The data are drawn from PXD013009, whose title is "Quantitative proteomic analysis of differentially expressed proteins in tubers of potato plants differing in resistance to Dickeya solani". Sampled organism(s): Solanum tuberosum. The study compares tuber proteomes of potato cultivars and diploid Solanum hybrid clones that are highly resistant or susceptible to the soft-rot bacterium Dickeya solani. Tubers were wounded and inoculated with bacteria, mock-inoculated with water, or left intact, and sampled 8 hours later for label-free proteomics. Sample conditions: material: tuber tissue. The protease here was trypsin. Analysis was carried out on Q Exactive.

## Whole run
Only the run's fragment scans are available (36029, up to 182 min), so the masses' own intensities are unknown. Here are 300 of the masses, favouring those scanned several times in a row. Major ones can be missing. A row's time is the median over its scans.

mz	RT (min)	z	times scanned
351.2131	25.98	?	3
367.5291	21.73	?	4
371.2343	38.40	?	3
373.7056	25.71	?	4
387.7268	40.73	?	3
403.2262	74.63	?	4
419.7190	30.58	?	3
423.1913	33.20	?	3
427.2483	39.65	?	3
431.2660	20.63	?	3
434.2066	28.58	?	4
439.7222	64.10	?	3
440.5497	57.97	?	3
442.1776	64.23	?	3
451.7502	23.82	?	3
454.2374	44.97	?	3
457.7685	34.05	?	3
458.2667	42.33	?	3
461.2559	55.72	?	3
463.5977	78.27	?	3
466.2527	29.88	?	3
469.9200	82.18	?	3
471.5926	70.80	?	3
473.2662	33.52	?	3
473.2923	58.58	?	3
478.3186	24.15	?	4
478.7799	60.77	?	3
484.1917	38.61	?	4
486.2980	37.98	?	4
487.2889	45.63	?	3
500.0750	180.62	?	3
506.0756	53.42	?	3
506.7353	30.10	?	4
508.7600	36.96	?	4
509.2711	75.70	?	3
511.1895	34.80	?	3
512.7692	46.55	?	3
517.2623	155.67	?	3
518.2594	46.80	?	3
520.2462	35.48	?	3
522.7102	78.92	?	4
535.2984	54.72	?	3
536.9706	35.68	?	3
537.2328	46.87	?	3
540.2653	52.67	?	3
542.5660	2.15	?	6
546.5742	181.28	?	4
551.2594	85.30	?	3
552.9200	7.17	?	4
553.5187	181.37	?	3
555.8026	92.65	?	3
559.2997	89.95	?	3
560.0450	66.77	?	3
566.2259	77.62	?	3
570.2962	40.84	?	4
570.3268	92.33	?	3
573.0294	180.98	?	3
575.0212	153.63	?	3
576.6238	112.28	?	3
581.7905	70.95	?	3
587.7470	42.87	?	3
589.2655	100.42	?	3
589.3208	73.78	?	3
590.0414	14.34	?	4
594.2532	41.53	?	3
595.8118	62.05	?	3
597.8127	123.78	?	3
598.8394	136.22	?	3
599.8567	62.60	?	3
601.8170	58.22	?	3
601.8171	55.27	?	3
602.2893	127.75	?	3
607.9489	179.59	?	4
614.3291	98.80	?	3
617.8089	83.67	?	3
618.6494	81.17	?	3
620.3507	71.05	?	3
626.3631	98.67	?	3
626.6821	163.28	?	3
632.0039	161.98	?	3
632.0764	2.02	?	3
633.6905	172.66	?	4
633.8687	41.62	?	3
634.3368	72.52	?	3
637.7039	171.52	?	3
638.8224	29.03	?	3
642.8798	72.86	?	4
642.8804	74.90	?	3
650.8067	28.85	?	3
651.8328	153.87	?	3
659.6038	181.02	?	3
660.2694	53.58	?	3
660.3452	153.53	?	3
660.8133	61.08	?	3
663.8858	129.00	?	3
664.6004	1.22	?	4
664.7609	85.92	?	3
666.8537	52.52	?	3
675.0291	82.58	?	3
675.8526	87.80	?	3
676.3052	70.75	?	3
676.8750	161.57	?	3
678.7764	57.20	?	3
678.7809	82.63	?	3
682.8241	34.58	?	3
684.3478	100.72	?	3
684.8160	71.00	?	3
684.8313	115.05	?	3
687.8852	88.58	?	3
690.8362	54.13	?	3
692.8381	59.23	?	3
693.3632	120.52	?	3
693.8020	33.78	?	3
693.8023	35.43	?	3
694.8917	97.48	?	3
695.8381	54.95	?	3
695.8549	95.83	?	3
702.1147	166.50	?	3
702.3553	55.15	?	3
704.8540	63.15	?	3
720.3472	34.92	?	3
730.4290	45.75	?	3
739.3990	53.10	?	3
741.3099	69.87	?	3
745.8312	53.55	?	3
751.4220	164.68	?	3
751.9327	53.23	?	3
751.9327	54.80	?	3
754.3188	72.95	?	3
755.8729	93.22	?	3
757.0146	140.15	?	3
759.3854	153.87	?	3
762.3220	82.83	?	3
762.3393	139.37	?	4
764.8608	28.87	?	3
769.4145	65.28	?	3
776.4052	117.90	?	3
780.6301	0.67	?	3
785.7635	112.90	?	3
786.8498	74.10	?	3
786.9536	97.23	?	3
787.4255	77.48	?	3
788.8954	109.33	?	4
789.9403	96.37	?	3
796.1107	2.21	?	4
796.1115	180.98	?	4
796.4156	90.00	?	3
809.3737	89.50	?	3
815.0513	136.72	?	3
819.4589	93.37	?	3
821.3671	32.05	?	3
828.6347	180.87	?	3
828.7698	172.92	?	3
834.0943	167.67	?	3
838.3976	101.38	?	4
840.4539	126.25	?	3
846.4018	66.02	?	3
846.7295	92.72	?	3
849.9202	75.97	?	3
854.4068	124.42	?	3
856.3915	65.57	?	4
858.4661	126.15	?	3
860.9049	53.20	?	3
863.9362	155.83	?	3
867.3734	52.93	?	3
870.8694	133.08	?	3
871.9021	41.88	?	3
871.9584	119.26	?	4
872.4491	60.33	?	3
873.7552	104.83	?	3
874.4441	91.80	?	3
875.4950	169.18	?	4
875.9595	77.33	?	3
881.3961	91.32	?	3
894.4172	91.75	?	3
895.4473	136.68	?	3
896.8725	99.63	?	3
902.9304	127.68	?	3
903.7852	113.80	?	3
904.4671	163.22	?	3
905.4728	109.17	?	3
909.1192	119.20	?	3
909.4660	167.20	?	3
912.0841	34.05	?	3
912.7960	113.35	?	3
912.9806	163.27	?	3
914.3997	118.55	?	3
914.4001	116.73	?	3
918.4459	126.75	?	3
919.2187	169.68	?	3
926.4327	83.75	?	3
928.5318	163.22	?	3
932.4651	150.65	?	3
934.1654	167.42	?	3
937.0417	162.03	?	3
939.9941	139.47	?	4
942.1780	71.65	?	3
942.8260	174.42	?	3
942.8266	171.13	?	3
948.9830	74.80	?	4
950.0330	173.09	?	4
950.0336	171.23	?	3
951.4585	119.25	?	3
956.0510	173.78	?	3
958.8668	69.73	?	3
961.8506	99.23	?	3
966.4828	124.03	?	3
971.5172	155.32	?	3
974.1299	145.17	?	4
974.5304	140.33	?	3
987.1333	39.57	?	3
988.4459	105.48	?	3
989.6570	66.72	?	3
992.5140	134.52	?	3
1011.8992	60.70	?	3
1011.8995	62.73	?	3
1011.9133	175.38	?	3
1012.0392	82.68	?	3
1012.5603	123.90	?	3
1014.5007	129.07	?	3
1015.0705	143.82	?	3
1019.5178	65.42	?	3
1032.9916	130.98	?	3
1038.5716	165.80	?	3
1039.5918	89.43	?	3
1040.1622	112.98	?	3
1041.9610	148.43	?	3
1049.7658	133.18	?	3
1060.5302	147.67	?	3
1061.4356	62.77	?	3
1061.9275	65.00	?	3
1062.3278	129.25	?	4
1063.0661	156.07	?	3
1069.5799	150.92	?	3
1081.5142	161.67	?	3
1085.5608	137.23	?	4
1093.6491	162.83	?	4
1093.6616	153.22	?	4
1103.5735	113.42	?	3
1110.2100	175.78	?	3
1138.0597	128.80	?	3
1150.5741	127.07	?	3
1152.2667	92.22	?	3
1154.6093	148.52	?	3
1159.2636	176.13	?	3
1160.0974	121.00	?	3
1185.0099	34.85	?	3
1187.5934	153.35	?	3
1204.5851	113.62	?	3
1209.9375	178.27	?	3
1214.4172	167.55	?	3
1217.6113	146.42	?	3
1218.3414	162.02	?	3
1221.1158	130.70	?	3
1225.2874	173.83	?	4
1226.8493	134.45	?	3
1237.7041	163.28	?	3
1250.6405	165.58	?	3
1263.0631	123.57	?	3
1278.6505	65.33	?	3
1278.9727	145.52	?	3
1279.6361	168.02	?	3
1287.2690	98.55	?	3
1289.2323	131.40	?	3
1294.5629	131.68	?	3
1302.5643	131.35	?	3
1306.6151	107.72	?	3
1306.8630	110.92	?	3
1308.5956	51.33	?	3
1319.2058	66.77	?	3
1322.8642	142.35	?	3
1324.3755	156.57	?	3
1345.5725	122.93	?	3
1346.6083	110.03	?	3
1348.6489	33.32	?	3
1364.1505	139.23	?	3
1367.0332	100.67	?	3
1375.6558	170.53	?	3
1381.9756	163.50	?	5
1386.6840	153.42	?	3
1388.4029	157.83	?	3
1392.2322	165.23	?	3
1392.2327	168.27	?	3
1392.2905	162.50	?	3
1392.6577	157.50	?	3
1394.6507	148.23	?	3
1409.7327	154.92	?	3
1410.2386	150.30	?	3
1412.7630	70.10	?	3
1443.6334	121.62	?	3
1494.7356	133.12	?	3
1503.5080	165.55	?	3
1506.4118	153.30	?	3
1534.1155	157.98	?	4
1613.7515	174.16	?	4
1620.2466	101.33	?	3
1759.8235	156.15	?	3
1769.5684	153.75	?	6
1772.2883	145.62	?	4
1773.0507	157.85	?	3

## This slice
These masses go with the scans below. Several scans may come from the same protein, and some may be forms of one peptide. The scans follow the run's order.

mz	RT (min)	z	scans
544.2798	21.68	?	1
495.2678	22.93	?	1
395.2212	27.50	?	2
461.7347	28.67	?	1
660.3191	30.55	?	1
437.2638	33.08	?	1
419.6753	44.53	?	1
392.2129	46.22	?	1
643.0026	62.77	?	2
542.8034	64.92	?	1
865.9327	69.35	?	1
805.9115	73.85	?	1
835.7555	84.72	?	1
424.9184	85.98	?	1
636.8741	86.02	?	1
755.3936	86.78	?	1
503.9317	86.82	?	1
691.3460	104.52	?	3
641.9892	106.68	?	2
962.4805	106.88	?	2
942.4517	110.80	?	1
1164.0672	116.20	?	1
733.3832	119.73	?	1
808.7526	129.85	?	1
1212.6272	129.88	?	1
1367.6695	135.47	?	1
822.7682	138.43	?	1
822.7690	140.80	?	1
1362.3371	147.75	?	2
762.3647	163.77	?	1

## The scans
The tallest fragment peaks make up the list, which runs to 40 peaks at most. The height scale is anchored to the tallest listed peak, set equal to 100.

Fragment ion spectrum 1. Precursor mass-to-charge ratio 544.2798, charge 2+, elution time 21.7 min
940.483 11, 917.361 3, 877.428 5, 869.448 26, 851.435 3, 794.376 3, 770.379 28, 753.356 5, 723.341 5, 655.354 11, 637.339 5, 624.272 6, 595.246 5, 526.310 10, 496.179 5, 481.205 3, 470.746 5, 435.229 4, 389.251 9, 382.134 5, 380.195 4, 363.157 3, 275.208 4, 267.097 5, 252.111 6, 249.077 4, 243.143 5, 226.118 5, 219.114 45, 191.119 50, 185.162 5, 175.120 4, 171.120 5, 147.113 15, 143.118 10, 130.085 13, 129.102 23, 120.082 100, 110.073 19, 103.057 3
Call: FAVDEHNKK (prob. 99%)
Protein: Alanine--tRNA ligase (KY290_019813, A0ABQ7VI41)
Peak labels: {"120.082": "immonium F", "191.119": "a2", "219.114": "b2", "770.379": "y6", "869.448": "y7", "129.102": "y1-H2O", "110.073": "immonium H", "147.113": "y1", "130.085": "y1-NH3", "655.354": "y5", "940.483": "y8", "526.310": "y4", "389.251": "y3", "252.111": "HN internal", "496.179": "DEHN internal", "470.746": "y8^2+", "753.356": "y6-NH3", "382.134": "DEH internal", "637.339": "y5-H2O", "435.229": "y7^2+", "275.208": "y2", "481.205": "VDEH internal", "851.435": "y7-H2O"}

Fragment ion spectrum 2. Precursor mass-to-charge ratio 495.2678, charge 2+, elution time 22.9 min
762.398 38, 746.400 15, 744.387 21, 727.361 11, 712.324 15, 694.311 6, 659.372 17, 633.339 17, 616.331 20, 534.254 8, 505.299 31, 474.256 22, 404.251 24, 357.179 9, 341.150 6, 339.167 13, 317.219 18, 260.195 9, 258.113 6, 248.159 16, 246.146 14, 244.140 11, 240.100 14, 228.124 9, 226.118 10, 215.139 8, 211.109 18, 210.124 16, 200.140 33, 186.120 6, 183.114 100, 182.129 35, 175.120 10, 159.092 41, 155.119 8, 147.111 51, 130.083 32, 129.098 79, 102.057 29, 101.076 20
Call: QVEQTSGLK (prob. 99%)
Protein: Alanine--tRNA ligase (KY290_019813, A0ABQ7VI41)
Peak labels: {"147.111": "y1", "762.398": "y7", "200.140": "a2", "505.299": "y5", "102.057": "immonium E", "404.251": "y4", "744.387": "y7-H2O", "616.331": "y6-NH3", "211.109": "b2-NH3", "317.219": "y3", "210.124": "b2-H2O", "712.324": "b7-H2O", "339.167": "b3-H2O", "357.179": "b3", "260.195": "y2"}

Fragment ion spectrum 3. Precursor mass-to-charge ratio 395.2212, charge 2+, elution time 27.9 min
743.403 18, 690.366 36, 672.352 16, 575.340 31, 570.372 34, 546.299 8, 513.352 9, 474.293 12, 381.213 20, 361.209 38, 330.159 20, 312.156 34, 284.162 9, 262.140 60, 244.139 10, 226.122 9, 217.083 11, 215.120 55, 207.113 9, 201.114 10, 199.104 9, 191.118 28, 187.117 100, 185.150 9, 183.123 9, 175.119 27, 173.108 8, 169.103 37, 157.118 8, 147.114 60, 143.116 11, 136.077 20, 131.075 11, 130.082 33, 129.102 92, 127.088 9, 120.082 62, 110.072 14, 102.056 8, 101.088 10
Call: VDTLVDK (prob. 99%)
Protein: Transaldolase (KY290_008013, A0ABQ7W772)
Peak labels: {"129.102": "y1-H2O", "147.114": "y1", "262.140": "y2", "361.209": "y3", "690.366": "y6", "575.340": "y5", "672.352": "y6-H2O", "474.293": "y4"}

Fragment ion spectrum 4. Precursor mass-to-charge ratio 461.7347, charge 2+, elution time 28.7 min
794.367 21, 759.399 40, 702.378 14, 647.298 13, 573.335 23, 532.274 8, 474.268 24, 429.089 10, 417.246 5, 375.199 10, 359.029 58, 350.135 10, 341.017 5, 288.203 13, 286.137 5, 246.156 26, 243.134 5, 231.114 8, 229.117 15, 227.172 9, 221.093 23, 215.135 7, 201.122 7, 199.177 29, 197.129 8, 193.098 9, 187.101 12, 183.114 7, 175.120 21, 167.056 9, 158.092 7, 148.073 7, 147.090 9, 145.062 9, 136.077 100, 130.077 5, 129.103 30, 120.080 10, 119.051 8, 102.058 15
Call: YGEVVEAR (prob. 99%)
Protein: RRM domain-containing protein (KY290_006103, A0ABQ7WG03)
Peak labels: {"136.077": "immonium Y", "759.399": "y7", "246.156": "y2", "474.268": "y4", "221.093": "b2", "573.335": "y5", "175.120": "y1", "229.117": "EV internal", "702.378": "y6", "375.199": "y3", "350.135": "b3", "193.098": "a2", "201.122": "EV-CO internal", "158.092": "y1-NH3", "286.137": "GEV internal"}

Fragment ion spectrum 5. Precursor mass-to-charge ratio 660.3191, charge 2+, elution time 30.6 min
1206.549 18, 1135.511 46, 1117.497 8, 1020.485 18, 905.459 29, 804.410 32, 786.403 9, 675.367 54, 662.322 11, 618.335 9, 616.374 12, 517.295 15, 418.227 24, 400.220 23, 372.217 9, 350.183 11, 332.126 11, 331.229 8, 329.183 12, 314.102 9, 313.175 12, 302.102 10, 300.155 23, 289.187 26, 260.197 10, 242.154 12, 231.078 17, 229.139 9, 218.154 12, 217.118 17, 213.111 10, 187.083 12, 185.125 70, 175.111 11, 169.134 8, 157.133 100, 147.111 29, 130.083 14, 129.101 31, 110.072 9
Call: LADDTEGTVEAAK (prob. 99%)
Protein: Transaldolase (KY290_008013, A0ABQ7W772)
Peak labels: {"157.133": "a2", "675.367": "y7", "1135.511": "y11", "804.410": "y8", "129.101": "y1-H2O", "905.459": "y9", "147.111": "y1", "289.187": "y3", "418.227": "y4", "300.155": "b3", "400.220": "y4-H2O", "1020.485": "y10", "1206.549": "y12", "517.295": "y5", "329.183": "y7-H2O^2+", "786.403": "y8-H2O", "1117.497": "y11-H2O"}

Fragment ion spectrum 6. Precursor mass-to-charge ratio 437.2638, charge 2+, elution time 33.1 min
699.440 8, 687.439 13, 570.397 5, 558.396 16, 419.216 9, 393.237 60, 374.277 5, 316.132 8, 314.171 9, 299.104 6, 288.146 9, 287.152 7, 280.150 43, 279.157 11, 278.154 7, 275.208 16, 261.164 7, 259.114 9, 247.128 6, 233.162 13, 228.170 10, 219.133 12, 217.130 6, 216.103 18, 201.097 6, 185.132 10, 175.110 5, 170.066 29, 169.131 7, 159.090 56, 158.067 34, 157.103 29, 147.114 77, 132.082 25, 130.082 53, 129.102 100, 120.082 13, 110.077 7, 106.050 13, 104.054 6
Call: WEALVKK (prob. 99%)
Protein: Transaldolase (KY290_008013, A0ABQ7W772)
Peak labels: {"129.102": "y1-H2O", "147.114": "y1", "159.090": "immonium W", "275.208": "y2", "558.396": "y5", "687.439": "y6", "314.171": "EAL internal", "316.132": "b2", "374.277": "y3"}

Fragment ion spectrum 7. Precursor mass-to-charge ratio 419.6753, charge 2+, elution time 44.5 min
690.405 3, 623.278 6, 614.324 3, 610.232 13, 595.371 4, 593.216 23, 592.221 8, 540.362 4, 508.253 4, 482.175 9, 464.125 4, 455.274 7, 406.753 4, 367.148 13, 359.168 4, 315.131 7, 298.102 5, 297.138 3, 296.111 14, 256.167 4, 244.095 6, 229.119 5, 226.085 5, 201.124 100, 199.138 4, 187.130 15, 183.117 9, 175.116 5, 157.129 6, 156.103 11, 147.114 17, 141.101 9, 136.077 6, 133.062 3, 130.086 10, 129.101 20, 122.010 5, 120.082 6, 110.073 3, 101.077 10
Call: DIQDAC[Methylthio]K (prob. 99%)
Protein: Transaldolase (KY290_008013, A0ABQ7W772)
Peak labels: {"201.124": "a2", "593.216": "y5-NH3", "129.101": "y1-H2O", "147.114": "y1", "296.111": "y2", "367.148": "y3", "610.232": "y5", "130.086": "y1-NH3", "482.175": "y4", "592.221": "y5-H2O", "315.131": "QDA internal", "244.095": "QD internal", "229.119": "b2", "464.125": "QDAC[Methylthio] internal"}

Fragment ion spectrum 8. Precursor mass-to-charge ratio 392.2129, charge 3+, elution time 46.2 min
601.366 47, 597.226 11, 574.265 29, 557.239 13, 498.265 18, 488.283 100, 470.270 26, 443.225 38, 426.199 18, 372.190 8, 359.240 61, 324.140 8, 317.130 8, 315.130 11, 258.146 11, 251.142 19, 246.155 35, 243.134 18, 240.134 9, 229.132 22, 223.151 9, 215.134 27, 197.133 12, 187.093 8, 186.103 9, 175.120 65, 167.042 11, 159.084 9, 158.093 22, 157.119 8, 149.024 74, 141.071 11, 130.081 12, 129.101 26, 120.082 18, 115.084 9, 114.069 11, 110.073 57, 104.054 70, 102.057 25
Call: KENAMIELAR (prob. 99%)
Protein: Alanine--tRNA ligase (KY290_019813, A0ABQ7VI41)
Peak labels: {"488.283": "y4", "104.054": "immonium M", "175.120": "y1", "359.240": "y3", "601.366": "y5", "443.225": "b4", "246.155": "y2", "574.265": "b5", "470.270": "y4-H2O", "102.057": "immonium E", "229.132": "y2-NH3", "158.093": "y1-NH3", "426.199": "b4-NH3", "243.134": "IE internal", "557.239": "b5-NH3", "258.146": "b2", "315.130": "ENA internal", "240.134": "b2-H2O", "317.130": "NAM internal", "372.190": "b3"}

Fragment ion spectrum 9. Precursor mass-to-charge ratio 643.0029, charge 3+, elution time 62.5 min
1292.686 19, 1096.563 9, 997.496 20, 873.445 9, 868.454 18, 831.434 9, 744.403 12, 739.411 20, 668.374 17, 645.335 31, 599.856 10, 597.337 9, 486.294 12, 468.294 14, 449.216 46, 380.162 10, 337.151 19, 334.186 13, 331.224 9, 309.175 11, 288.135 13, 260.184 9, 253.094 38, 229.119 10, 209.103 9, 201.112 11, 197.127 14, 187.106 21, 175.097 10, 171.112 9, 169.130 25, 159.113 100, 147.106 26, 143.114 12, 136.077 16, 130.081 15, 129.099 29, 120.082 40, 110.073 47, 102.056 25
Call: SVPVHDPVVEEAAEHAIK (prob. 99%)
Protein: Alanine--tRNA ligase (KY290_019813, A0ABQ7VI41)
Peak labels: {"159.113": "a2", "110.073": "immonium H", "449.216": "PVHD internal", "645.335": "PVHDPV internal", "102.056": "immonium E", "187.106": "b2", "739.411": "y7", "997.496": "y9", "1292.686": "y12", "868.454": "y8", "668.374": "y6", "468.294": "y4", "334.186": "PVH internal", "1096.563": "y10", "831.434": "b8", "597.337": "y5"}

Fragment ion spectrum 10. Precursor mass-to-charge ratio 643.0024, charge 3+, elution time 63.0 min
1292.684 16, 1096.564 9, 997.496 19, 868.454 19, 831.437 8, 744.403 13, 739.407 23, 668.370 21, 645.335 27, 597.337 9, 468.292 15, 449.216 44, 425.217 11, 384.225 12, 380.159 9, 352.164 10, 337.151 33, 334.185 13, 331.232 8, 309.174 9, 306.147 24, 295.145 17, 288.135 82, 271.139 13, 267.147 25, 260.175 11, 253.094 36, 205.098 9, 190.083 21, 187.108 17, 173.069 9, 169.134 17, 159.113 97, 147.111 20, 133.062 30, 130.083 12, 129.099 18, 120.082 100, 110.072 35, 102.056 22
Same precursor as scan 9. Recurring here: that scan's y4, y5, y6, y7, y8, y9, y10 and y12.
Call: SVPVHDPVVEEAAEHAIK (prob. 99%)
Protein: Alanine--tRNA ligase (KY290_019813, A0ABQ7VI41)
Peak labels: {"159.113": "a2", "449.216": "PVHD internal", "110.072": "immonium H", "645.335": "PVHDPV internal", "739.407": "y7", "102.056": "immonium E", "668.370": "y6", "147.111": "y1", "997.496": "y9", "868.454": "y8", "187.108": "b2", "1292.684": "y12", "468.292": "y4", "334.185": "PVH internal", "352.164": "VHD internal", "597.337": "y5", "1096.564": "y10", "331.232": "y3", "831.437": "b8"}

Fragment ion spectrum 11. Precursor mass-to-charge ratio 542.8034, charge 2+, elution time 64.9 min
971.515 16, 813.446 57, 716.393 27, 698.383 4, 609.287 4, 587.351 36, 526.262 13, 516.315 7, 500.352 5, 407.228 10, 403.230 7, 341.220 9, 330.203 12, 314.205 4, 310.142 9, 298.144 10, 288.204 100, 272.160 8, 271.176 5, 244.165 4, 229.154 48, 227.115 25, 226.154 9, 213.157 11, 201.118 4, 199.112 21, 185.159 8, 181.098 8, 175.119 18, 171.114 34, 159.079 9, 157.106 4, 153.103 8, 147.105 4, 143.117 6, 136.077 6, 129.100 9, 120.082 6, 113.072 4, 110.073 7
Call: IGTPEALDLR (prob. 99%)
Protein: Transaldolase (KY290_008013, A0ABQ7W772)
Peak labels: {"288.204": "y2", "813.446": "y7", "587.351": "y5", "171.114": "b2", "716.393": "y6", "175.119": "y1", "971.515": "y9", "407.228": "y7^2+", "153.103": "b2-H2O", "272.160": "b3", "516.315": "y4", "403.230": "y3", "143.117": "a2", "271.176": "y2-NH3", "244.165": "a3", "698.383": "y6-H2O"}

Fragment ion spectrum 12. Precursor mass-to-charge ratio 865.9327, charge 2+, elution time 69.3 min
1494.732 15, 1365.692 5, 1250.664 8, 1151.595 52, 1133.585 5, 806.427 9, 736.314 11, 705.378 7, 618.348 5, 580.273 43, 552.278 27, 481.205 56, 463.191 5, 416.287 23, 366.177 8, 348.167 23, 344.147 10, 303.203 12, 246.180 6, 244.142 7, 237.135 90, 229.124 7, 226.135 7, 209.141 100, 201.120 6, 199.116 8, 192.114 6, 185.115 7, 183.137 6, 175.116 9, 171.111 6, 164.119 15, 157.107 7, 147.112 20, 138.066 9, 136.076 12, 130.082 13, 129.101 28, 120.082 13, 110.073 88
Call: HVEDVPTFTSSDLGVK (prob. 99%)
Protein: Alanine--tRNA ligase (KY290_019813, A0ABQ7VI41)
Peak labels: {"209.141": "a2", "237.135": "b2", "110.073": "immonium H", "481.205": "b4", "1151.595": "y11", "580.273": "b5", "129.101": "y1-H2O", "552.278": "a5", "348.167": "b3-H2O", "416.287": "y4", "147.112": "y1", "1494.732": "y14", "120.082": "immonium F", "303.203": "y3", "344.147": "VED internal", "806.427": "y8", "366.177": "b3", "1250.664": "y12", "705.378": "y7", "246.180": "y2", "618.348": "y6", "463.191": "b4-H2O", "1133.585": "y11-H2O", "1365.692": "y13"}

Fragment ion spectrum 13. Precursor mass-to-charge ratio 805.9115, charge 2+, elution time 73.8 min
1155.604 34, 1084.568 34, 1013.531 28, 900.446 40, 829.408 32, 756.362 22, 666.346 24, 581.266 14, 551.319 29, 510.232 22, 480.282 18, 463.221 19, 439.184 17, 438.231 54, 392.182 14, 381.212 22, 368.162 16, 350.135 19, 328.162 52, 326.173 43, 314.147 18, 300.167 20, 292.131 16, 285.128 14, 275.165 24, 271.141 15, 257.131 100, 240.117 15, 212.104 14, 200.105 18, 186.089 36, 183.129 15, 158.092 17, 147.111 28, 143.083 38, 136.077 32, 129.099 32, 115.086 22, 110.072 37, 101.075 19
Call: AANAQAALAYDLYQK (prob. 99%)
Protein: Transaldolase (KY290_008013, A0ABQ7W772)
Peak labels: {"438.231": "y3", "328.162": "b4", "900.446": "y7", "143.083": "b2", "186.089": "AN internal", "1084.568": "y9", "1155.604": "y10", "136.077": "immonium Y", "829.408": "y6", "551.319": "y4", "1013.531": "y8", "147.111": "y1", "666.346": "y5", "115.086": "a2", "510.232": "b6-NH3", "300.167": "a4", "350.135": "AYD internal", "463.221": "LAYD internal", "314.147": "NAQ internal", "200.105": "AQ internal", "158.092": "AN-CO internal", "292.131": "YQ internal", "271.141": "AQA internal", "392.182": "YDL internal", "581.266": "b7-NH3"}

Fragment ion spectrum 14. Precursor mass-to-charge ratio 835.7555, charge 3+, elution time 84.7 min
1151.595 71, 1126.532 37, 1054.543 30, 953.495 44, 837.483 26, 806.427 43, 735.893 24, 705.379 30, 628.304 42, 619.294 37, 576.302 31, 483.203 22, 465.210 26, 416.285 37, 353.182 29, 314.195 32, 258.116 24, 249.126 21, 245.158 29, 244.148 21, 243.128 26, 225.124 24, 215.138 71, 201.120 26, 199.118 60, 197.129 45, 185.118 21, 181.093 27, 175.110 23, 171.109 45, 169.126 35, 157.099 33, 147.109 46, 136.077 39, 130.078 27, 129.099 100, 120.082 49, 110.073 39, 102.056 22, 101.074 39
Compared with scan 12, the neutral mass is about 774.39 Da heavier. The peaks in common include scan 12's y4, y7, y8 and y11.
Call: ELQEFKHVEDVPTFTSSDLGVK (prob. 90%)
Protein: Alanine--tRNA ligase (KY290_019813, A0ABQ7VI41)
Peak labels: {"1151.595": "y11", "215.138": "a2", "120.082": "immonium F", "197.129": "VP internal", "953.495": "y9", "806.427": "y8", "628.304": "b10^2+", "110.073": "immonium H", "416.285": "y4", "619.294": "b10-H2O^2+", "157.099": "GV internal", "576.302": "y11^2+", "705.379": "y7", "1054.543": "y10", "353.182": "b3-H2O", "225.124": "b2-H2O", "102.056": "a1", "249.126": "TF internal"}

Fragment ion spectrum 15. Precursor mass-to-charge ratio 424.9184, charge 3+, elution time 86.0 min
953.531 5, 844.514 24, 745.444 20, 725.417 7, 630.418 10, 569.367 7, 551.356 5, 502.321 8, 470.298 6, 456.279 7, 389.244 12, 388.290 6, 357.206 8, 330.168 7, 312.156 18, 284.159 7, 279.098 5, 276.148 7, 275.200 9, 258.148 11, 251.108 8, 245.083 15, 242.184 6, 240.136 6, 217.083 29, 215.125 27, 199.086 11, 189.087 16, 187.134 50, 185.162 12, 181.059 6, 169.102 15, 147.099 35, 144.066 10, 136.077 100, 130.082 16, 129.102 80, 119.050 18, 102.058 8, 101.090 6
Compared with scan 3, this peptide measures about 483.31 Da heavier. Moved by the same mass: scan 3's y1 to 630.418 (y5 here), y2 to 745.444 (y6 here), y3 to 844.514 (y7 here).
Call: VDTLVDKLLEK (prob. 90%)
Protein: Transaldolase (KY290_008013, A0ABQ7W772)
Peak labels: {"129.102": "y1-H2O", "844.514": "y7", "745.444": "y6", "389.244": "y3", "630.418": "y5", "502.321": "y4", "470.298": "y8-H2O^2+"}

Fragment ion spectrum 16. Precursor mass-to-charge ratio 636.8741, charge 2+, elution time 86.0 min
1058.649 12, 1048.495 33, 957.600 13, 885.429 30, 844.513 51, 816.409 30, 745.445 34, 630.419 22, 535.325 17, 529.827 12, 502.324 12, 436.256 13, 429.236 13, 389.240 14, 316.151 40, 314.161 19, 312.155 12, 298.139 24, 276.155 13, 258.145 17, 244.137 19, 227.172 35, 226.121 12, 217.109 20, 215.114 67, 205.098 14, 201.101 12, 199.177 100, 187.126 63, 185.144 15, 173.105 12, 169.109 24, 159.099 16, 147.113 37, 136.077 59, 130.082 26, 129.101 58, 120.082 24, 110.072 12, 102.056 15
Same neutral mass as scan 15, at another charge and at about the same time. Recurring here: that scan's y3, y4, y5, y6 and y7.
Call: VDTLVDKLLEK (prob. 99%)
Protein: Transaldolase (KY290_008013, A0ABQ7W772)
Peak labels: {"129.101": "y1-H2O", "844.513": "y7", "316.151": "b3", "147.113": "y1", "745.445": "y6", "298.139": "b3-H2O", "630.419": "y5", "258.145": "y2-H2O", "102.056": "immonium E", "389.240": "y3", "957.600": "y8", "276.155": "y2", "429.236": "b4", "502.324": "y4", "529.827": "y9^2+", "1058.649": "y9"}

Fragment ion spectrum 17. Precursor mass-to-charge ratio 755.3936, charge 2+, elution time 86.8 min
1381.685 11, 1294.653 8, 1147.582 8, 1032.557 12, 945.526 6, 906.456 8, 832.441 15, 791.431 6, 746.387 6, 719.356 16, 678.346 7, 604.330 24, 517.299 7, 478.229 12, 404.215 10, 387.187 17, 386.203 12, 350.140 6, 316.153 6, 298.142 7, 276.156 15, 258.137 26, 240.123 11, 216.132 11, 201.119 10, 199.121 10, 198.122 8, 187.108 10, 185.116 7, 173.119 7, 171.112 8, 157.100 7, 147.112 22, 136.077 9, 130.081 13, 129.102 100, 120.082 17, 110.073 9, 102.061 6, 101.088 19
Call: KSFDSLLDSLQEK (prob. 99%)
Protein: Transaldolase (KY290_008013, A0ABQ7W772)
Peak labels: {"129.102": "y1-H2O", "604.330": "y5", "147.112": "y1", "120.082": "immonium F", "387.187": "y3-NH3", "719.356": "y6", "276.156": "y2", "832.441": "y7", "478.229": "b4", "1032.557": "y9", "386.203": "y3-H2O", "1381.685": "y12", "216.132": "b2", "404.215": "y3", "198.122": "b2-H2O", "906.456": "b8", "1147.582": "y10", "1294.653": "y11", "678.346": "b6", "517.299": "y4", "298.142": "DSL-H2O internal", "945.526": "y8", "791.431": "b7", "316.153": "DSL internal", "746.387": "p-H2O^2+"}

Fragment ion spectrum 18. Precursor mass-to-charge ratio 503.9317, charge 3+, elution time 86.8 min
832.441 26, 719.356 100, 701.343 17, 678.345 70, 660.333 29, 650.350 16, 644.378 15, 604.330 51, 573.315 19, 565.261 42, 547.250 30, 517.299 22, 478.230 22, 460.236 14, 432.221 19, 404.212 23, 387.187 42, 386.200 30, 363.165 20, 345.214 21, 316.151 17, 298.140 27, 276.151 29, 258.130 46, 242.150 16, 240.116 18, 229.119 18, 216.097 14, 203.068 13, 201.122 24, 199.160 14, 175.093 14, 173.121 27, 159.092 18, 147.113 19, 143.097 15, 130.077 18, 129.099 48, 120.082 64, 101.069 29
The same neutral mass as scan 17, at another charge and at about the same time. The peaks in common include scan 17's b4, b6, y1, y3, y4, y5, y6 and y7.
Call: KSFDSLLDSLQEK (prob. 99%)
Protein: Transaldolase (KY290_008013, A0ABQ7W772)
Peak labels: {"719.356": "y6", "678.345": "b6", "120.082": "immonium F", "604.330": "y5", "387.187": "y3-NH3", "565.261": "b5", "386.200": "y3-H2O", "547.250": "b5-H2O", "660.333": "b6-H2O", "298.140": "DSL-H2O internal", "832.441": "y7", "201.122": "SL internal", "404.212": "y3", "478.230": "b4", "517.299": "y4", "147.113": "y1", "432.221": "y11^3+", "229.119": "LD internal", "701.343": "y6-H2O", "316.151": "DSL internal", "242.150": "LQ internal", "650.350": "a6", "203.068": "DS internal"}

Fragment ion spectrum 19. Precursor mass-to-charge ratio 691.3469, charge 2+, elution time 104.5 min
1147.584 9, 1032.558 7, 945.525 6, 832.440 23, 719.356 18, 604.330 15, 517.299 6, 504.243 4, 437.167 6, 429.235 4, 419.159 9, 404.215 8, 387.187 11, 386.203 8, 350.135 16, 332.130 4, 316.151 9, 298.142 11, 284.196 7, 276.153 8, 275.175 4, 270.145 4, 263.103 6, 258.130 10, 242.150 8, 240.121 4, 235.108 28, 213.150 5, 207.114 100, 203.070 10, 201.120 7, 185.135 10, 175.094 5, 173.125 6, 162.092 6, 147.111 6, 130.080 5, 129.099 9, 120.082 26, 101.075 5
Against scan 17, the neutral mass is about 128.09 Da lighter. The peaks in common include that scan's y3, y4, y5, y6, y7, y8, y9 and y10. Shifted by that mass: that scan's b4 to 350.135 (b3 here).
Call: SFDSLLDSLQEK (prob. 99%)
Protein: Transaldolase (KY290_008013, A0ABQ7W772)
Peak labels: {"207.114": "a2", "235.108": "b2", "120.082": "immonium F", "832.440": "y7", "719.356": "y6", "350.135": "b3", "604.330": "y5", "387.187": "y3-NH3", "298.142": "DSL-H2O internal", "1147.584": "y10", "316.151": "DSL internal", "419.159": "b4-H2O", "404.215": "y3", "386.203": "y3-H2O", "276.153": "y2", "242.150": "LQ internal", "1032.558": "y9", "263.103": "FD internal", "147.111": "y1", "437.167": "b4", "945.525": "y8", "517.299": "y4", "429.235": "DSLL internal"}

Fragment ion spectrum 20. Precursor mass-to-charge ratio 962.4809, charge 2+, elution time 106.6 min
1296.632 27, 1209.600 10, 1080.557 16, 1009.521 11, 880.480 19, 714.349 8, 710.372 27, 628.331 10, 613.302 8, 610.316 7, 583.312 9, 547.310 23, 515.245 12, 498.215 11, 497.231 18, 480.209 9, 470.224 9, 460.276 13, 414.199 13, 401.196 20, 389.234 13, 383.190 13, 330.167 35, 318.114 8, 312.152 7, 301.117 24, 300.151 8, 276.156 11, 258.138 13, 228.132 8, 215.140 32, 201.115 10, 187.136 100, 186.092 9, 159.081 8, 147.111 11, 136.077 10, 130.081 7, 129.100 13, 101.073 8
Call: TIDANLSEAEGIYSALEK (prob. 99%)
Protein: Transaldolase (KY290_008013, A0ABQ7W772)
Peak labels: {"330.167": "b3", "215.140": "b2", "710.372": "y6", "1296.632": "y12", "301.117": "DAN internal", "547.310": "y5", "880.480": "y8", "497.231": "b5-H2O", "1080.557": "y10", "383.190": "b4-H2O", "460.276": "y4", "414.199": "IDAN internal", "515.245": "b5", "498.215": "b5-NH3", "1009.521": "y9", "147.111": "y1", "276.156": "y2", "136.077": "immonium Y", "1209.600": "y11", "628.331": "b6", "228.132": "NL internal", "610.316": "b6-H2O", "312.152": "b3-H2O"}

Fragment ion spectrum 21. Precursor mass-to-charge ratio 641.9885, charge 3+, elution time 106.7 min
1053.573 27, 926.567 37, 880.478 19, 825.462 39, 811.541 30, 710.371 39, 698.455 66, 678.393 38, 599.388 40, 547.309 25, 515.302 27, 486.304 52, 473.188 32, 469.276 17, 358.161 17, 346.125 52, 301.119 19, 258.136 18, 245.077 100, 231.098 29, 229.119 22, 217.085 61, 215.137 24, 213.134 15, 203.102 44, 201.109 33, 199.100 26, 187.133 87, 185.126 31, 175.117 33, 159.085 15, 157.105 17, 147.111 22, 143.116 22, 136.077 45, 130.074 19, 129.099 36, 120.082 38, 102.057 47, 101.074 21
Same neutral mass as scan 20, at another charge and at about the same time. Shared peaks include scan 20's b2, y1, y5, y6 and y8.
Call: TIDANLSEAEGIYSALEK (prob. 90%)
Protein: Transaldolase (KY290_008013, A0ABQ7W772)
Peak labels: {"136.077": "immonium Y", "710.371": "y6", "547.309": "y5", "215.137": "b2", "147.111": "y1", "880.478": "y8"}

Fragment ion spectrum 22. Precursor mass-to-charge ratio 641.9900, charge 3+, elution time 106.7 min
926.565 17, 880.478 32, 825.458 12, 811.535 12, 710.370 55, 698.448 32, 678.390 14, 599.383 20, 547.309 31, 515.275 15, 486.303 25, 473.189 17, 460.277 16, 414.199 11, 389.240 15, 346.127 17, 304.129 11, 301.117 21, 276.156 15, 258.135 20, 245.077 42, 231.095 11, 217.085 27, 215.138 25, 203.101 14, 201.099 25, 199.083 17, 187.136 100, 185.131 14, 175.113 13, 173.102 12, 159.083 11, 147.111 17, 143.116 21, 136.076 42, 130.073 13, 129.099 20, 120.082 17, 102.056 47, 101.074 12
Same neutral mass as scan 20, at another charge and at about the same time. The peaks in common include scan 20's b2, y1, y2, y4, y5, y6 and y8.
Call: TIDANLSEAEGIYSALEK (prob. 90%)
Protein: Transaldolase (KY290_008013, A0ABQ7W772)
Peak labels: {"710.370": "y6", "102.056": "immonium E", "136.076": "immonium Y", "880.478": "y8", "547.309": "y5", "215.138": "b2", "147.111": "y1", "460.277": "y4", "276.156": "y2", "389.240": "y3", "414.199": "IDAN internal"}

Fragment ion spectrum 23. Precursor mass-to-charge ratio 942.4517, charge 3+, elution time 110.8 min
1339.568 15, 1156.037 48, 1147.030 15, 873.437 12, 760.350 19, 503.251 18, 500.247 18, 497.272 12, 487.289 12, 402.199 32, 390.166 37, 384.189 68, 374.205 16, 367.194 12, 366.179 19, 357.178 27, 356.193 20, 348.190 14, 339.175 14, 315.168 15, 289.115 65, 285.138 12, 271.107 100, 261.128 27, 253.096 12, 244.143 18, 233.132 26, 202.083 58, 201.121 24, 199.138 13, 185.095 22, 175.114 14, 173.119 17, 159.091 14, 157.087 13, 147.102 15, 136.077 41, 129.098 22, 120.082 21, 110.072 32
Call: SNSLLPYELQEIVHANAEMADDHTK (prob. 90%)
Protein: Alanine--tRNA ligase (KY290_019813, A0ABQ7VI41)
Peak labels: {"271.107": "b3-H2O", "384.189": "b4-H2O", "289.115": "b3", "202.083": "b2", "1156.037": "y20^2+", "136.077": "immonium Y", "390.166": "PYE internal", "402.199": "b4", "110.072": "immonium H", "760.350": "PYELQE internal", "503.251": "LPYE internal", "500.247": "y4", "374.205": "a4", "1147.030": "y20-H2O^2+", "315.168": "NSL internal", "1339.568": "y12", "497.272": "b5-H2O", "487.289": "LLPY internal"}

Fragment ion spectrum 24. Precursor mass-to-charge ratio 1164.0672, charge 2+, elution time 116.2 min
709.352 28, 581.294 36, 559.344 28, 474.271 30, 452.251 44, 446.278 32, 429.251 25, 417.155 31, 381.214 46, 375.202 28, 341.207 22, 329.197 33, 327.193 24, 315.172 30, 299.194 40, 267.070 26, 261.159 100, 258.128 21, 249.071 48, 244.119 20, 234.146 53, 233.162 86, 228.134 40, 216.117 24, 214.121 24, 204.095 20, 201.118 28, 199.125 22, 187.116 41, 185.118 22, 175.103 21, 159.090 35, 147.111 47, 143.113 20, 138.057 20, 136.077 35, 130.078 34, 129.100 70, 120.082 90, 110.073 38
Call: LFVGGISWNTNDNSLQEAFSK (prob. 90%)
Protein: RRM domain-containing protein (KY290_006103, A0ABQ7WG03)
Peak labels: {"261.159": "b2", "120.082": "immonium F", "233.162": "a2", "234.146": "y2", "147.111": "y1", "381.214": "y3", "452.251": "y4", "228.134": "GGI internal", "581.294": "y5", "159.090": "immonium W", "446.278": "a5", "474.271": "b5", "709.352": "y6"}

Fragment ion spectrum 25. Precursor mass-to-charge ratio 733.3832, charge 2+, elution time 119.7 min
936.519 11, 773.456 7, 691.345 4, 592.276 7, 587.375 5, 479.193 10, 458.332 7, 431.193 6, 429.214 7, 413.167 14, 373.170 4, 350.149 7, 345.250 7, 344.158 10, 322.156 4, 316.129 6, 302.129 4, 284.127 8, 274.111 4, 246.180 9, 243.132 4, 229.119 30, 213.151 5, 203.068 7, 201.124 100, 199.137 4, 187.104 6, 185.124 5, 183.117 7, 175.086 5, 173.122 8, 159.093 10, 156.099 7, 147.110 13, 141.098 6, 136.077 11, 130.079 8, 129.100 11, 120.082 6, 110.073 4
Call: DIDSVYWELVVK (prob. 99%)
Protein: Transaldolase (KY290_008013, A0ABQ7W772)
Peak labels: {"201.124": "a2", "229.119": "b2", "413.167": "b4-H2O", "147.110": "y1", "936.519": "y7", "136.077": "immonium Y", "479.193": "YWE internal", "159.093": "immonium W", "246.180": "y2", "350.149": "YW internal", "429.214": "WEL internal", "458.332": "y4", "773.456": "y6", "345.250": "y3", "203.068": "DS internal", "592.276": "YWEL internal", "316.129": "WE internal", "587.375": "y5", "243.132": "EL internal", "322.156": "YW-CO internal"}

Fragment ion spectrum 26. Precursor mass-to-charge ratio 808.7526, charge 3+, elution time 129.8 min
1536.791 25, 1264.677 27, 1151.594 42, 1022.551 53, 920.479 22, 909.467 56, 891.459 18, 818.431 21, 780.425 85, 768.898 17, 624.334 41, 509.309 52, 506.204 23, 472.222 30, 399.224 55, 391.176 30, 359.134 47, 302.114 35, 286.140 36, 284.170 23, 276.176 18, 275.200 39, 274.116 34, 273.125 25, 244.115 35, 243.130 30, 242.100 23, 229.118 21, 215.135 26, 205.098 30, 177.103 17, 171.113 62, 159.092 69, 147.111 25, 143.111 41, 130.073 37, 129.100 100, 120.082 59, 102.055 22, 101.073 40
Call: LGIDWGFVGSQLELEGVDSFKK (prob. 98%)
Protein: Transaldolase (KY290_008013, A0ABQ7W772)
Peak labels: {"780.425": "y7", "159.092": "immonium W", "171.113": "b2", "120.082": "immonium F", "909.467": "y8", "399.224": "b4", "1022.551": "y9", "509.309": "y4", "359.134": "DWG internal", "1151.594": "y10", "624.334": "y5", "286.140": "GID internal", "302.114": "DW internal", "274.116": "DW-CO internal", "472.222": "GIDW internal", "205.098": "GF internal", "391.176": "WGF internal", "1264.677": "y11", "147.111": "y1", "1536.791": "y14", "506.204": "DWGF internal", "102.055": "immonium E", "920.479": "y17^2+", "818.431": "y15^2+", "229.118": "ID internal", "891.459": "y8-H2O", "177.103": "GF-CO internal", "768.898": "y14^2+"}

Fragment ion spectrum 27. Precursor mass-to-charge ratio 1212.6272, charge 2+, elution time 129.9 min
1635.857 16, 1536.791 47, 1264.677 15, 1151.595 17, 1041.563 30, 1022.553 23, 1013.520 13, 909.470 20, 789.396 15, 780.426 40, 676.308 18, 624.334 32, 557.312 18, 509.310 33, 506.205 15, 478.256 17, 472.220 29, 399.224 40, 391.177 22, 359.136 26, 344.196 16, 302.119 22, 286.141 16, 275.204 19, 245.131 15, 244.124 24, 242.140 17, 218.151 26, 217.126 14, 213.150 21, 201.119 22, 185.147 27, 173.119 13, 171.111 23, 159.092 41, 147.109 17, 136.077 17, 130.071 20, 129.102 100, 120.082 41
The same neutral mass as scan 26, in a different charge state and at about the same time. Shared peaks include scan 26's y4, y5, y7, y8, y9, y10, y11 and y14.
Call: LGIDWGFVGSQLELEGVDSFKK (prob. 99%)
Protein: Transaldolase (KY290_008013, A0ABQ7W772)
Peak labels: {"129.102": "y1-H2O", "1536.791": "y14", "120.082": "immonium F", "159.092": "immonium W", "780.426": "y7", "399.224": "b4", "509.310": "y4", "624.334": "y5", "472.220": "GIDW internal", "359.136": "DWG internal", "171.111": "b2", "1022.553": "y9", "391.177": "WGF internal", "909.470": "y8", "275.204": "y2", "1151.595": "y10", "286.141": "GID internal", "1635.857": "y15", "1264.677": "y11", "506.205": "DWGF internal", "789.396": "b7", "1013.520": "y18^2+"}

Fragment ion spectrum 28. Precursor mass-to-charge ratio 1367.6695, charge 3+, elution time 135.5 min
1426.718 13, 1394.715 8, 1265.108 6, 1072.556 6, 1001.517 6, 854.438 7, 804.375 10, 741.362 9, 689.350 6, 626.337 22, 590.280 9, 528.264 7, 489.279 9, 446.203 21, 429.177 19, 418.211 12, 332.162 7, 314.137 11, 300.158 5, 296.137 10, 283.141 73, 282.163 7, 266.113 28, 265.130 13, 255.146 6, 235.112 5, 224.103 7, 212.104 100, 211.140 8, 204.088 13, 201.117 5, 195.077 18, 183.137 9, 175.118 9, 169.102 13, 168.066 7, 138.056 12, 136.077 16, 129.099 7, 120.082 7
Call: NPAYPDTLYVDPLIGPDTVSTM[Oxidation]PDQALQAFIDHGSVAR (prob. 90%)
Protein: Transaldolase (KY290_008013, A0ABQ7W772)
Peak labels: {"212.104": "b2", "283.141": "b3", "266.113": "b3-NH3", "626.337": "y6", "446.203": "b4", "429.177": "b4-NH3", "195.077": "b2-NH3", "136.077": "immonium Y", "265.130": "b3-H2O", "1426.718": "y27^2+", "418.211": "a4", "314.137": "PDT internal", "175.118": "y1", "489.279": "y5", "741.362": "y7", "590.280": "PDTLY internal", "1394.715": "y27-CH4SO^2+", "528.264": "y10-NH3^2+", "120.082": "immonium F", "332.162": "PAY internal", "255.146": "a3", "1072.556": "y10", "689.350": "PDTLYV internal", "1001.517": "y9", "1265.108": "y24^2+"}

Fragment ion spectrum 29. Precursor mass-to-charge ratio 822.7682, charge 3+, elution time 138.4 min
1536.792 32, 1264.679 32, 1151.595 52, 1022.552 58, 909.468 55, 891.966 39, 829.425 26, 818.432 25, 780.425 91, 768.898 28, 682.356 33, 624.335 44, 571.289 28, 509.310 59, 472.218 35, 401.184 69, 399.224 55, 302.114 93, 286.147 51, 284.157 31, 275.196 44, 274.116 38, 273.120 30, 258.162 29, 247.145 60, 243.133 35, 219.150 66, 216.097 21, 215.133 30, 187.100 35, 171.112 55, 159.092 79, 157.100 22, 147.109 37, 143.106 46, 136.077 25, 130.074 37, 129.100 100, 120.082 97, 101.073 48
Call: LGIDWVFVGSQLELEGVDSFKK (prob. 99%)
Protein: a variant or close relative of Transaldolase (KY290_008013, A0ABQ7W772)
Peak labels: {"120.082": "immonium F", "302.114": "DW internal", "780.425": "y7", "159.092": "immonium W", "401.184": "DWV internal", "219.150": "VF-CO internal", "247.145": "VF internal", "509.310": "y4", "1022.552": "y9", "399.224": "b4", "909.468": "y8", "171.112": "b2", "1151.595": "y10", "624.335": "y5", "891.966": "y16^2+", "274.116": "DW-CO internal", "472.218": "GIDW internal", "243.133": "LE internal", "1264.679": "y11", "1536.792": "y14", "273.120": "GSQ internal", "768.898": "y14^2+", "818.432": "y15^2+", "216.097": "SQ internal"}

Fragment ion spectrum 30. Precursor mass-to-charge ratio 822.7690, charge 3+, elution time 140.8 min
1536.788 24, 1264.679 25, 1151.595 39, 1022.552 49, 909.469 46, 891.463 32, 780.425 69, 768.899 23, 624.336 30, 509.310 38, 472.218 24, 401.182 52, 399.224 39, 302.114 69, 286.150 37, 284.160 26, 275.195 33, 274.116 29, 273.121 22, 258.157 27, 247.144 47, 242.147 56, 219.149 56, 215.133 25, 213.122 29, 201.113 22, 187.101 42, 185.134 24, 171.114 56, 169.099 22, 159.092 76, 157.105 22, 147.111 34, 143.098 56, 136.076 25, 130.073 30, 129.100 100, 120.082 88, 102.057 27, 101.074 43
Same precursor as scan 29, but 2 min later. Recurring here: scan 29's y5, y7, y8, y9, y10, y11, y14 and y14^2+.
Call: LGIDWVFVGSQLELEGVDSFKK (prob. 99%)
Protein: a variant or close relative of Transaldolase (KY290_008013, A0ABQ7W772)
Peak labels: {"120.082": "immonium F", "159.092": "immonium W", "302.114": "DW internal", "780.425": "y7", "171.114": "b2", "219.149": "VF-CO internal", "401.182": "DWV internal", "1022.552": "y9", "247.144": "VF internal", "909.469": "y8", "399.224": "b4", "1151.595": "y10", "509.310": "y4", "147.111": "y1", "891.463": "y8-H2O", "624.336": "y5", "274.116": "DW-CO internal", "1264.679": "y11", "472.218": "GIDW internal", "1536.788": "y14", "768.899": "y14^2+", "273.121": "GSQ internal"}

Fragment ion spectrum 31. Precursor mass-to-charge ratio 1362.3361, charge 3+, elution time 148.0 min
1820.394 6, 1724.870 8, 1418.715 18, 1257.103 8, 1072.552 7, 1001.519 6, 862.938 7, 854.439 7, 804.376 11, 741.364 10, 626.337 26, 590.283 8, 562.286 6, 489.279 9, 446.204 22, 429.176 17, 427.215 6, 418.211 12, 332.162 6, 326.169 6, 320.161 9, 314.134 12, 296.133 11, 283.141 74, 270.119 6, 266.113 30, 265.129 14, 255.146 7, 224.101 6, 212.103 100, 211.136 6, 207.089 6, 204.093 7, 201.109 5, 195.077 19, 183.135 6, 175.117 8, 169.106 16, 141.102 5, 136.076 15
Relative to scan 28, this peptide measures about 16.00 Da lighter. Recurring here: that scan's b3, b4, y1, y5, y6, y7, y9 and y10. Moved by the same mass, divided by the ion's charge: scan 28's y24^2+ to 1257.103, y27^2+ to 1418.715.
Call: NPAYPDTLYVDPLIGPDTVSTMPDQALQAFIDHGSVAR (prob. 90%)
Protein: Transaldolase (KY290_008013, A0ABQ7W772)
Peak labels: {"212.103": "b2", "283.141": "b3", "266.113": "b3-NH3", "626.337": "y6", "446.204": "b4", "195.077": "b2-NH3", "1418.715": "y27^2+", "429.176": "b4-NH3", "136.076": "immonium Y", "265.129": "b3-H2O", "314.134": "PDT internal", "418.211": "a4", "741.364": "y7", "489.279": "y5", "590.283": "PDTLY internal", "1257.103": "y24^2+", "1724.870": "y16", "175.117": "y1", "862.938": "y16^2+", "1072.552": "y10", "255.146": "a3", "854.439": "y8", "427.215": "PDTL internal", "1001.519": "y9", "326.169": "DPL internal", "332.162": "PAY internal", "1820.394": "y34^2+"}

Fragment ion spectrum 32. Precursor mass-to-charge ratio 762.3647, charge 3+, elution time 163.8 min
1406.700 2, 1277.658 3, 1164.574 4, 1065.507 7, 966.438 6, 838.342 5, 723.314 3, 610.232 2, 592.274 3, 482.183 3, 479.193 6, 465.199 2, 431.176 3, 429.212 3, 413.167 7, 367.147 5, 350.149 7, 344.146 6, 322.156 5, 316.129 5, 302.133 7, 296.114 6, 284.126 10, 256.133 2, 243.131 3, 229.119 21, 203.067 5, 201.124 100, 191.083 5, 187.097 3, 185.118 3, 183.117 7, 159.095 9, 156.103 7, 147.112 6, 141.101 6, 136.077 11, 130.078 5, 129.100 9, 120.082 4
Compared with scan 25, this peptide measures about 819.32 Da heavier. Recurring here: that scan's b2 and y1. Shifted by that mass: scan 25's y2 to 1065.507 (y9 here), y3 to 1164.574 (y10 here), y4 to 1277.658 (y11 here), y5 to 1406.700 (y12 here).
Call: DIDSVYWELVVKDIQDAC[Methylthio]K (prob. 99%)
Protein: Transaldolase (KY290_008013, A0ABQ7W772)
Peak labels: {"201.124": "a2", "229.119": "b2", "136.077": "immonium Y", "284.126": "DSV-H2O internal", "413.167": "b4-H2O", "302.133": "DSV internal", "1065.507": "y9", "350.149": "YW internal", "479.193": "YWE internal", "966.438": "y8", "344.146": "b3", "147.112": "y1", "296.114": "y2", "838.342": "y7", "316.129": "WE internal", "203.067": "DS internal", "367.147": "y3", "322.156": "YW-CO internal", "1164.574": "y10", "429.212": "WEL internal", "723.314": "y6", "431.176": "b4", "592.274": "YWEL internal", "1277.658": "y11", "465.199": "DSVY internal", "610.232": "y5", "1406.700": "y12"}

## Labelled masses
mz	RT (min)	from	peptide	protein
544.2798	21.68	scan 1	FAVDEHNKK	Alanine--tRNA ligase (A0ABQ7VI41)
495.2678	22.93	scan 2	QVEQTSGLK	Alanine--tRNA ligase (A0ABQ7VI41)
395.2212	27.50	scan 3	VDTLVDK	Transaldolase (A0ABQ7W772)
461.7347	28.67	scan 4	YGEVVEAR	RRM domain-containing protein (A0ABQ7WG03)
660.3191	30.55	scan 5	LADDTEGTVEAAK	Transaldolase (A0ABQ7W772)
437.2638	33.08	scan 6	WEALVKK	Transaldolase (A0ABQ7W772)
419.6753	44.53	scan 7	DIQDAC[Methylthio]K	Transaldolase (A0ABQ7W772)
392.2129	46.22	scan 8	KENAMIELAR	Alanine--tRNA ligase (A0ABQ7VI41)
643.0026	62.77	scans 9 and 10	SVPVHDPVVEEAAEHAIK	Alanine--tRNA ligase (A0ABQ7VI41)
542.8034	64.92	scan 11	IGTPEALDLR	Transaldolase (A0ABQ7W772)
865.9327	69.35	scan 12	HVEDVPTFTSSDLGVK	Alanine--tRNA ligase (A0ABQ7VI41)
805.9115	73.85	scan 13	AANAQAALAYDLYQK	Transaldolase (A0ABQ7W772)
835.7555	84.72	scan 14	ELQEFKHVEDVPTFTSSDLGVK	Alanine--tRNA ligase (A0ABQ7VI41)
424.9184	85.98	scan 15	VDTLVDKLLEK	Transaldolase (A0ABQ7W772)
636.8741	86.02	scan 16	VDTLVDKLLEK	Transaldolase (A0ABQ7W772)
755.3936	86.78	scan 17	KSFDSLLDSLQEK	Transaldolase (A0ABQ7W772)
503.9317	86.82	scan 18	KSFDSLLDSLQEK	Transaldolase (A0ABQ7W772)
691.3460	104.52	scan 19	SFDSLLDSLQEK	Transaldolase (A0ABQ7W772)
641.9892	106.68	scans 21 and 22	TIDANLSEAEGIYSALEK	Transaldolase (A0ABQ7W772)
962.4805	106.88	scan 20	TIDANLSEAEGIYSALEK	Transaldolase (A0ABQ7W772)
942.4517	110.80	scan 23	SNSLLPYELQEIVHANAEMADDHTK	Alanine--tRNA ligase (A0ABQ7VI41)
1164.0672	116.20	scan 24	LFVGGISWNTNDNSLQEAFSK	RRM domain-containing protein (A0ABQ7WG03)
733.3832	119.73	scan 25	DIDSVYWELVVK	Transaldolase (A0ABQ7W772)
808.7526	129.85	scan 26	LGIDWGFVGSQLELEGVDSFKK	Transaldolase (A0ABQ7W772)
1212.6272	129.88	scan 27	LGIDWGFVGSQLELEGVDSFKK	Transaldolase (A0ABQ7W772)
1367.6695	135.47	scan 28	NPAYPDTLYVDPLIGPDTVSTM[Oxidation]PDQALQAFIDHGSVAR	Transaldolase (A0ABQ7W772)
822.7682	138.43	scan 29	LGIDWVFVGSQLELEGVDSFKK	a variant or close relative of Transaldolase (A0ABQ7W772)
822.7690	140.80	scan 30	LGIDWVFVGSQLELEGVDSFKK	a variant or close relative of Transaldolase (A0ABQ7W772)
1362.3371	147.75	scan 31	NPAYPDTLYVDPLIGPDTVSTMPDQALQAFIDHGSVAR	Transaldolase (A0ABQ7W772)
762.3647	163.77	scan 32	DIDSVYWELVVKDIQDAC[Methylthio]K	Transaldolase (A0ABQ7W772)

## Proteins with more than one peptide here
- Scans 1, 2, 8, 9, 10, 12, 14 and 23: 7 peptides of Alanine--tRNA ligase (KY290_019813, A0ABQ7VI41). These scans cover residues 59-76, 119-167 and 173-197 of its 2196 residues.
- Scans 3, 5, 6, 7, 11, 13, 15, 16, 17, 18, 19, 20, 21, 22, 25, 26, 27, 28, 29, 30, 31 and 32: 15 peptides of Transaldolase (KY290_008013, A0ABQ7W772) or of its close relatives.
- Scans 4 and 24: 2 peptides of RRM domain-containing protein (KY290_006103, A0ABQ7WG03). These scans cover residues 82-110 of its 293 residues.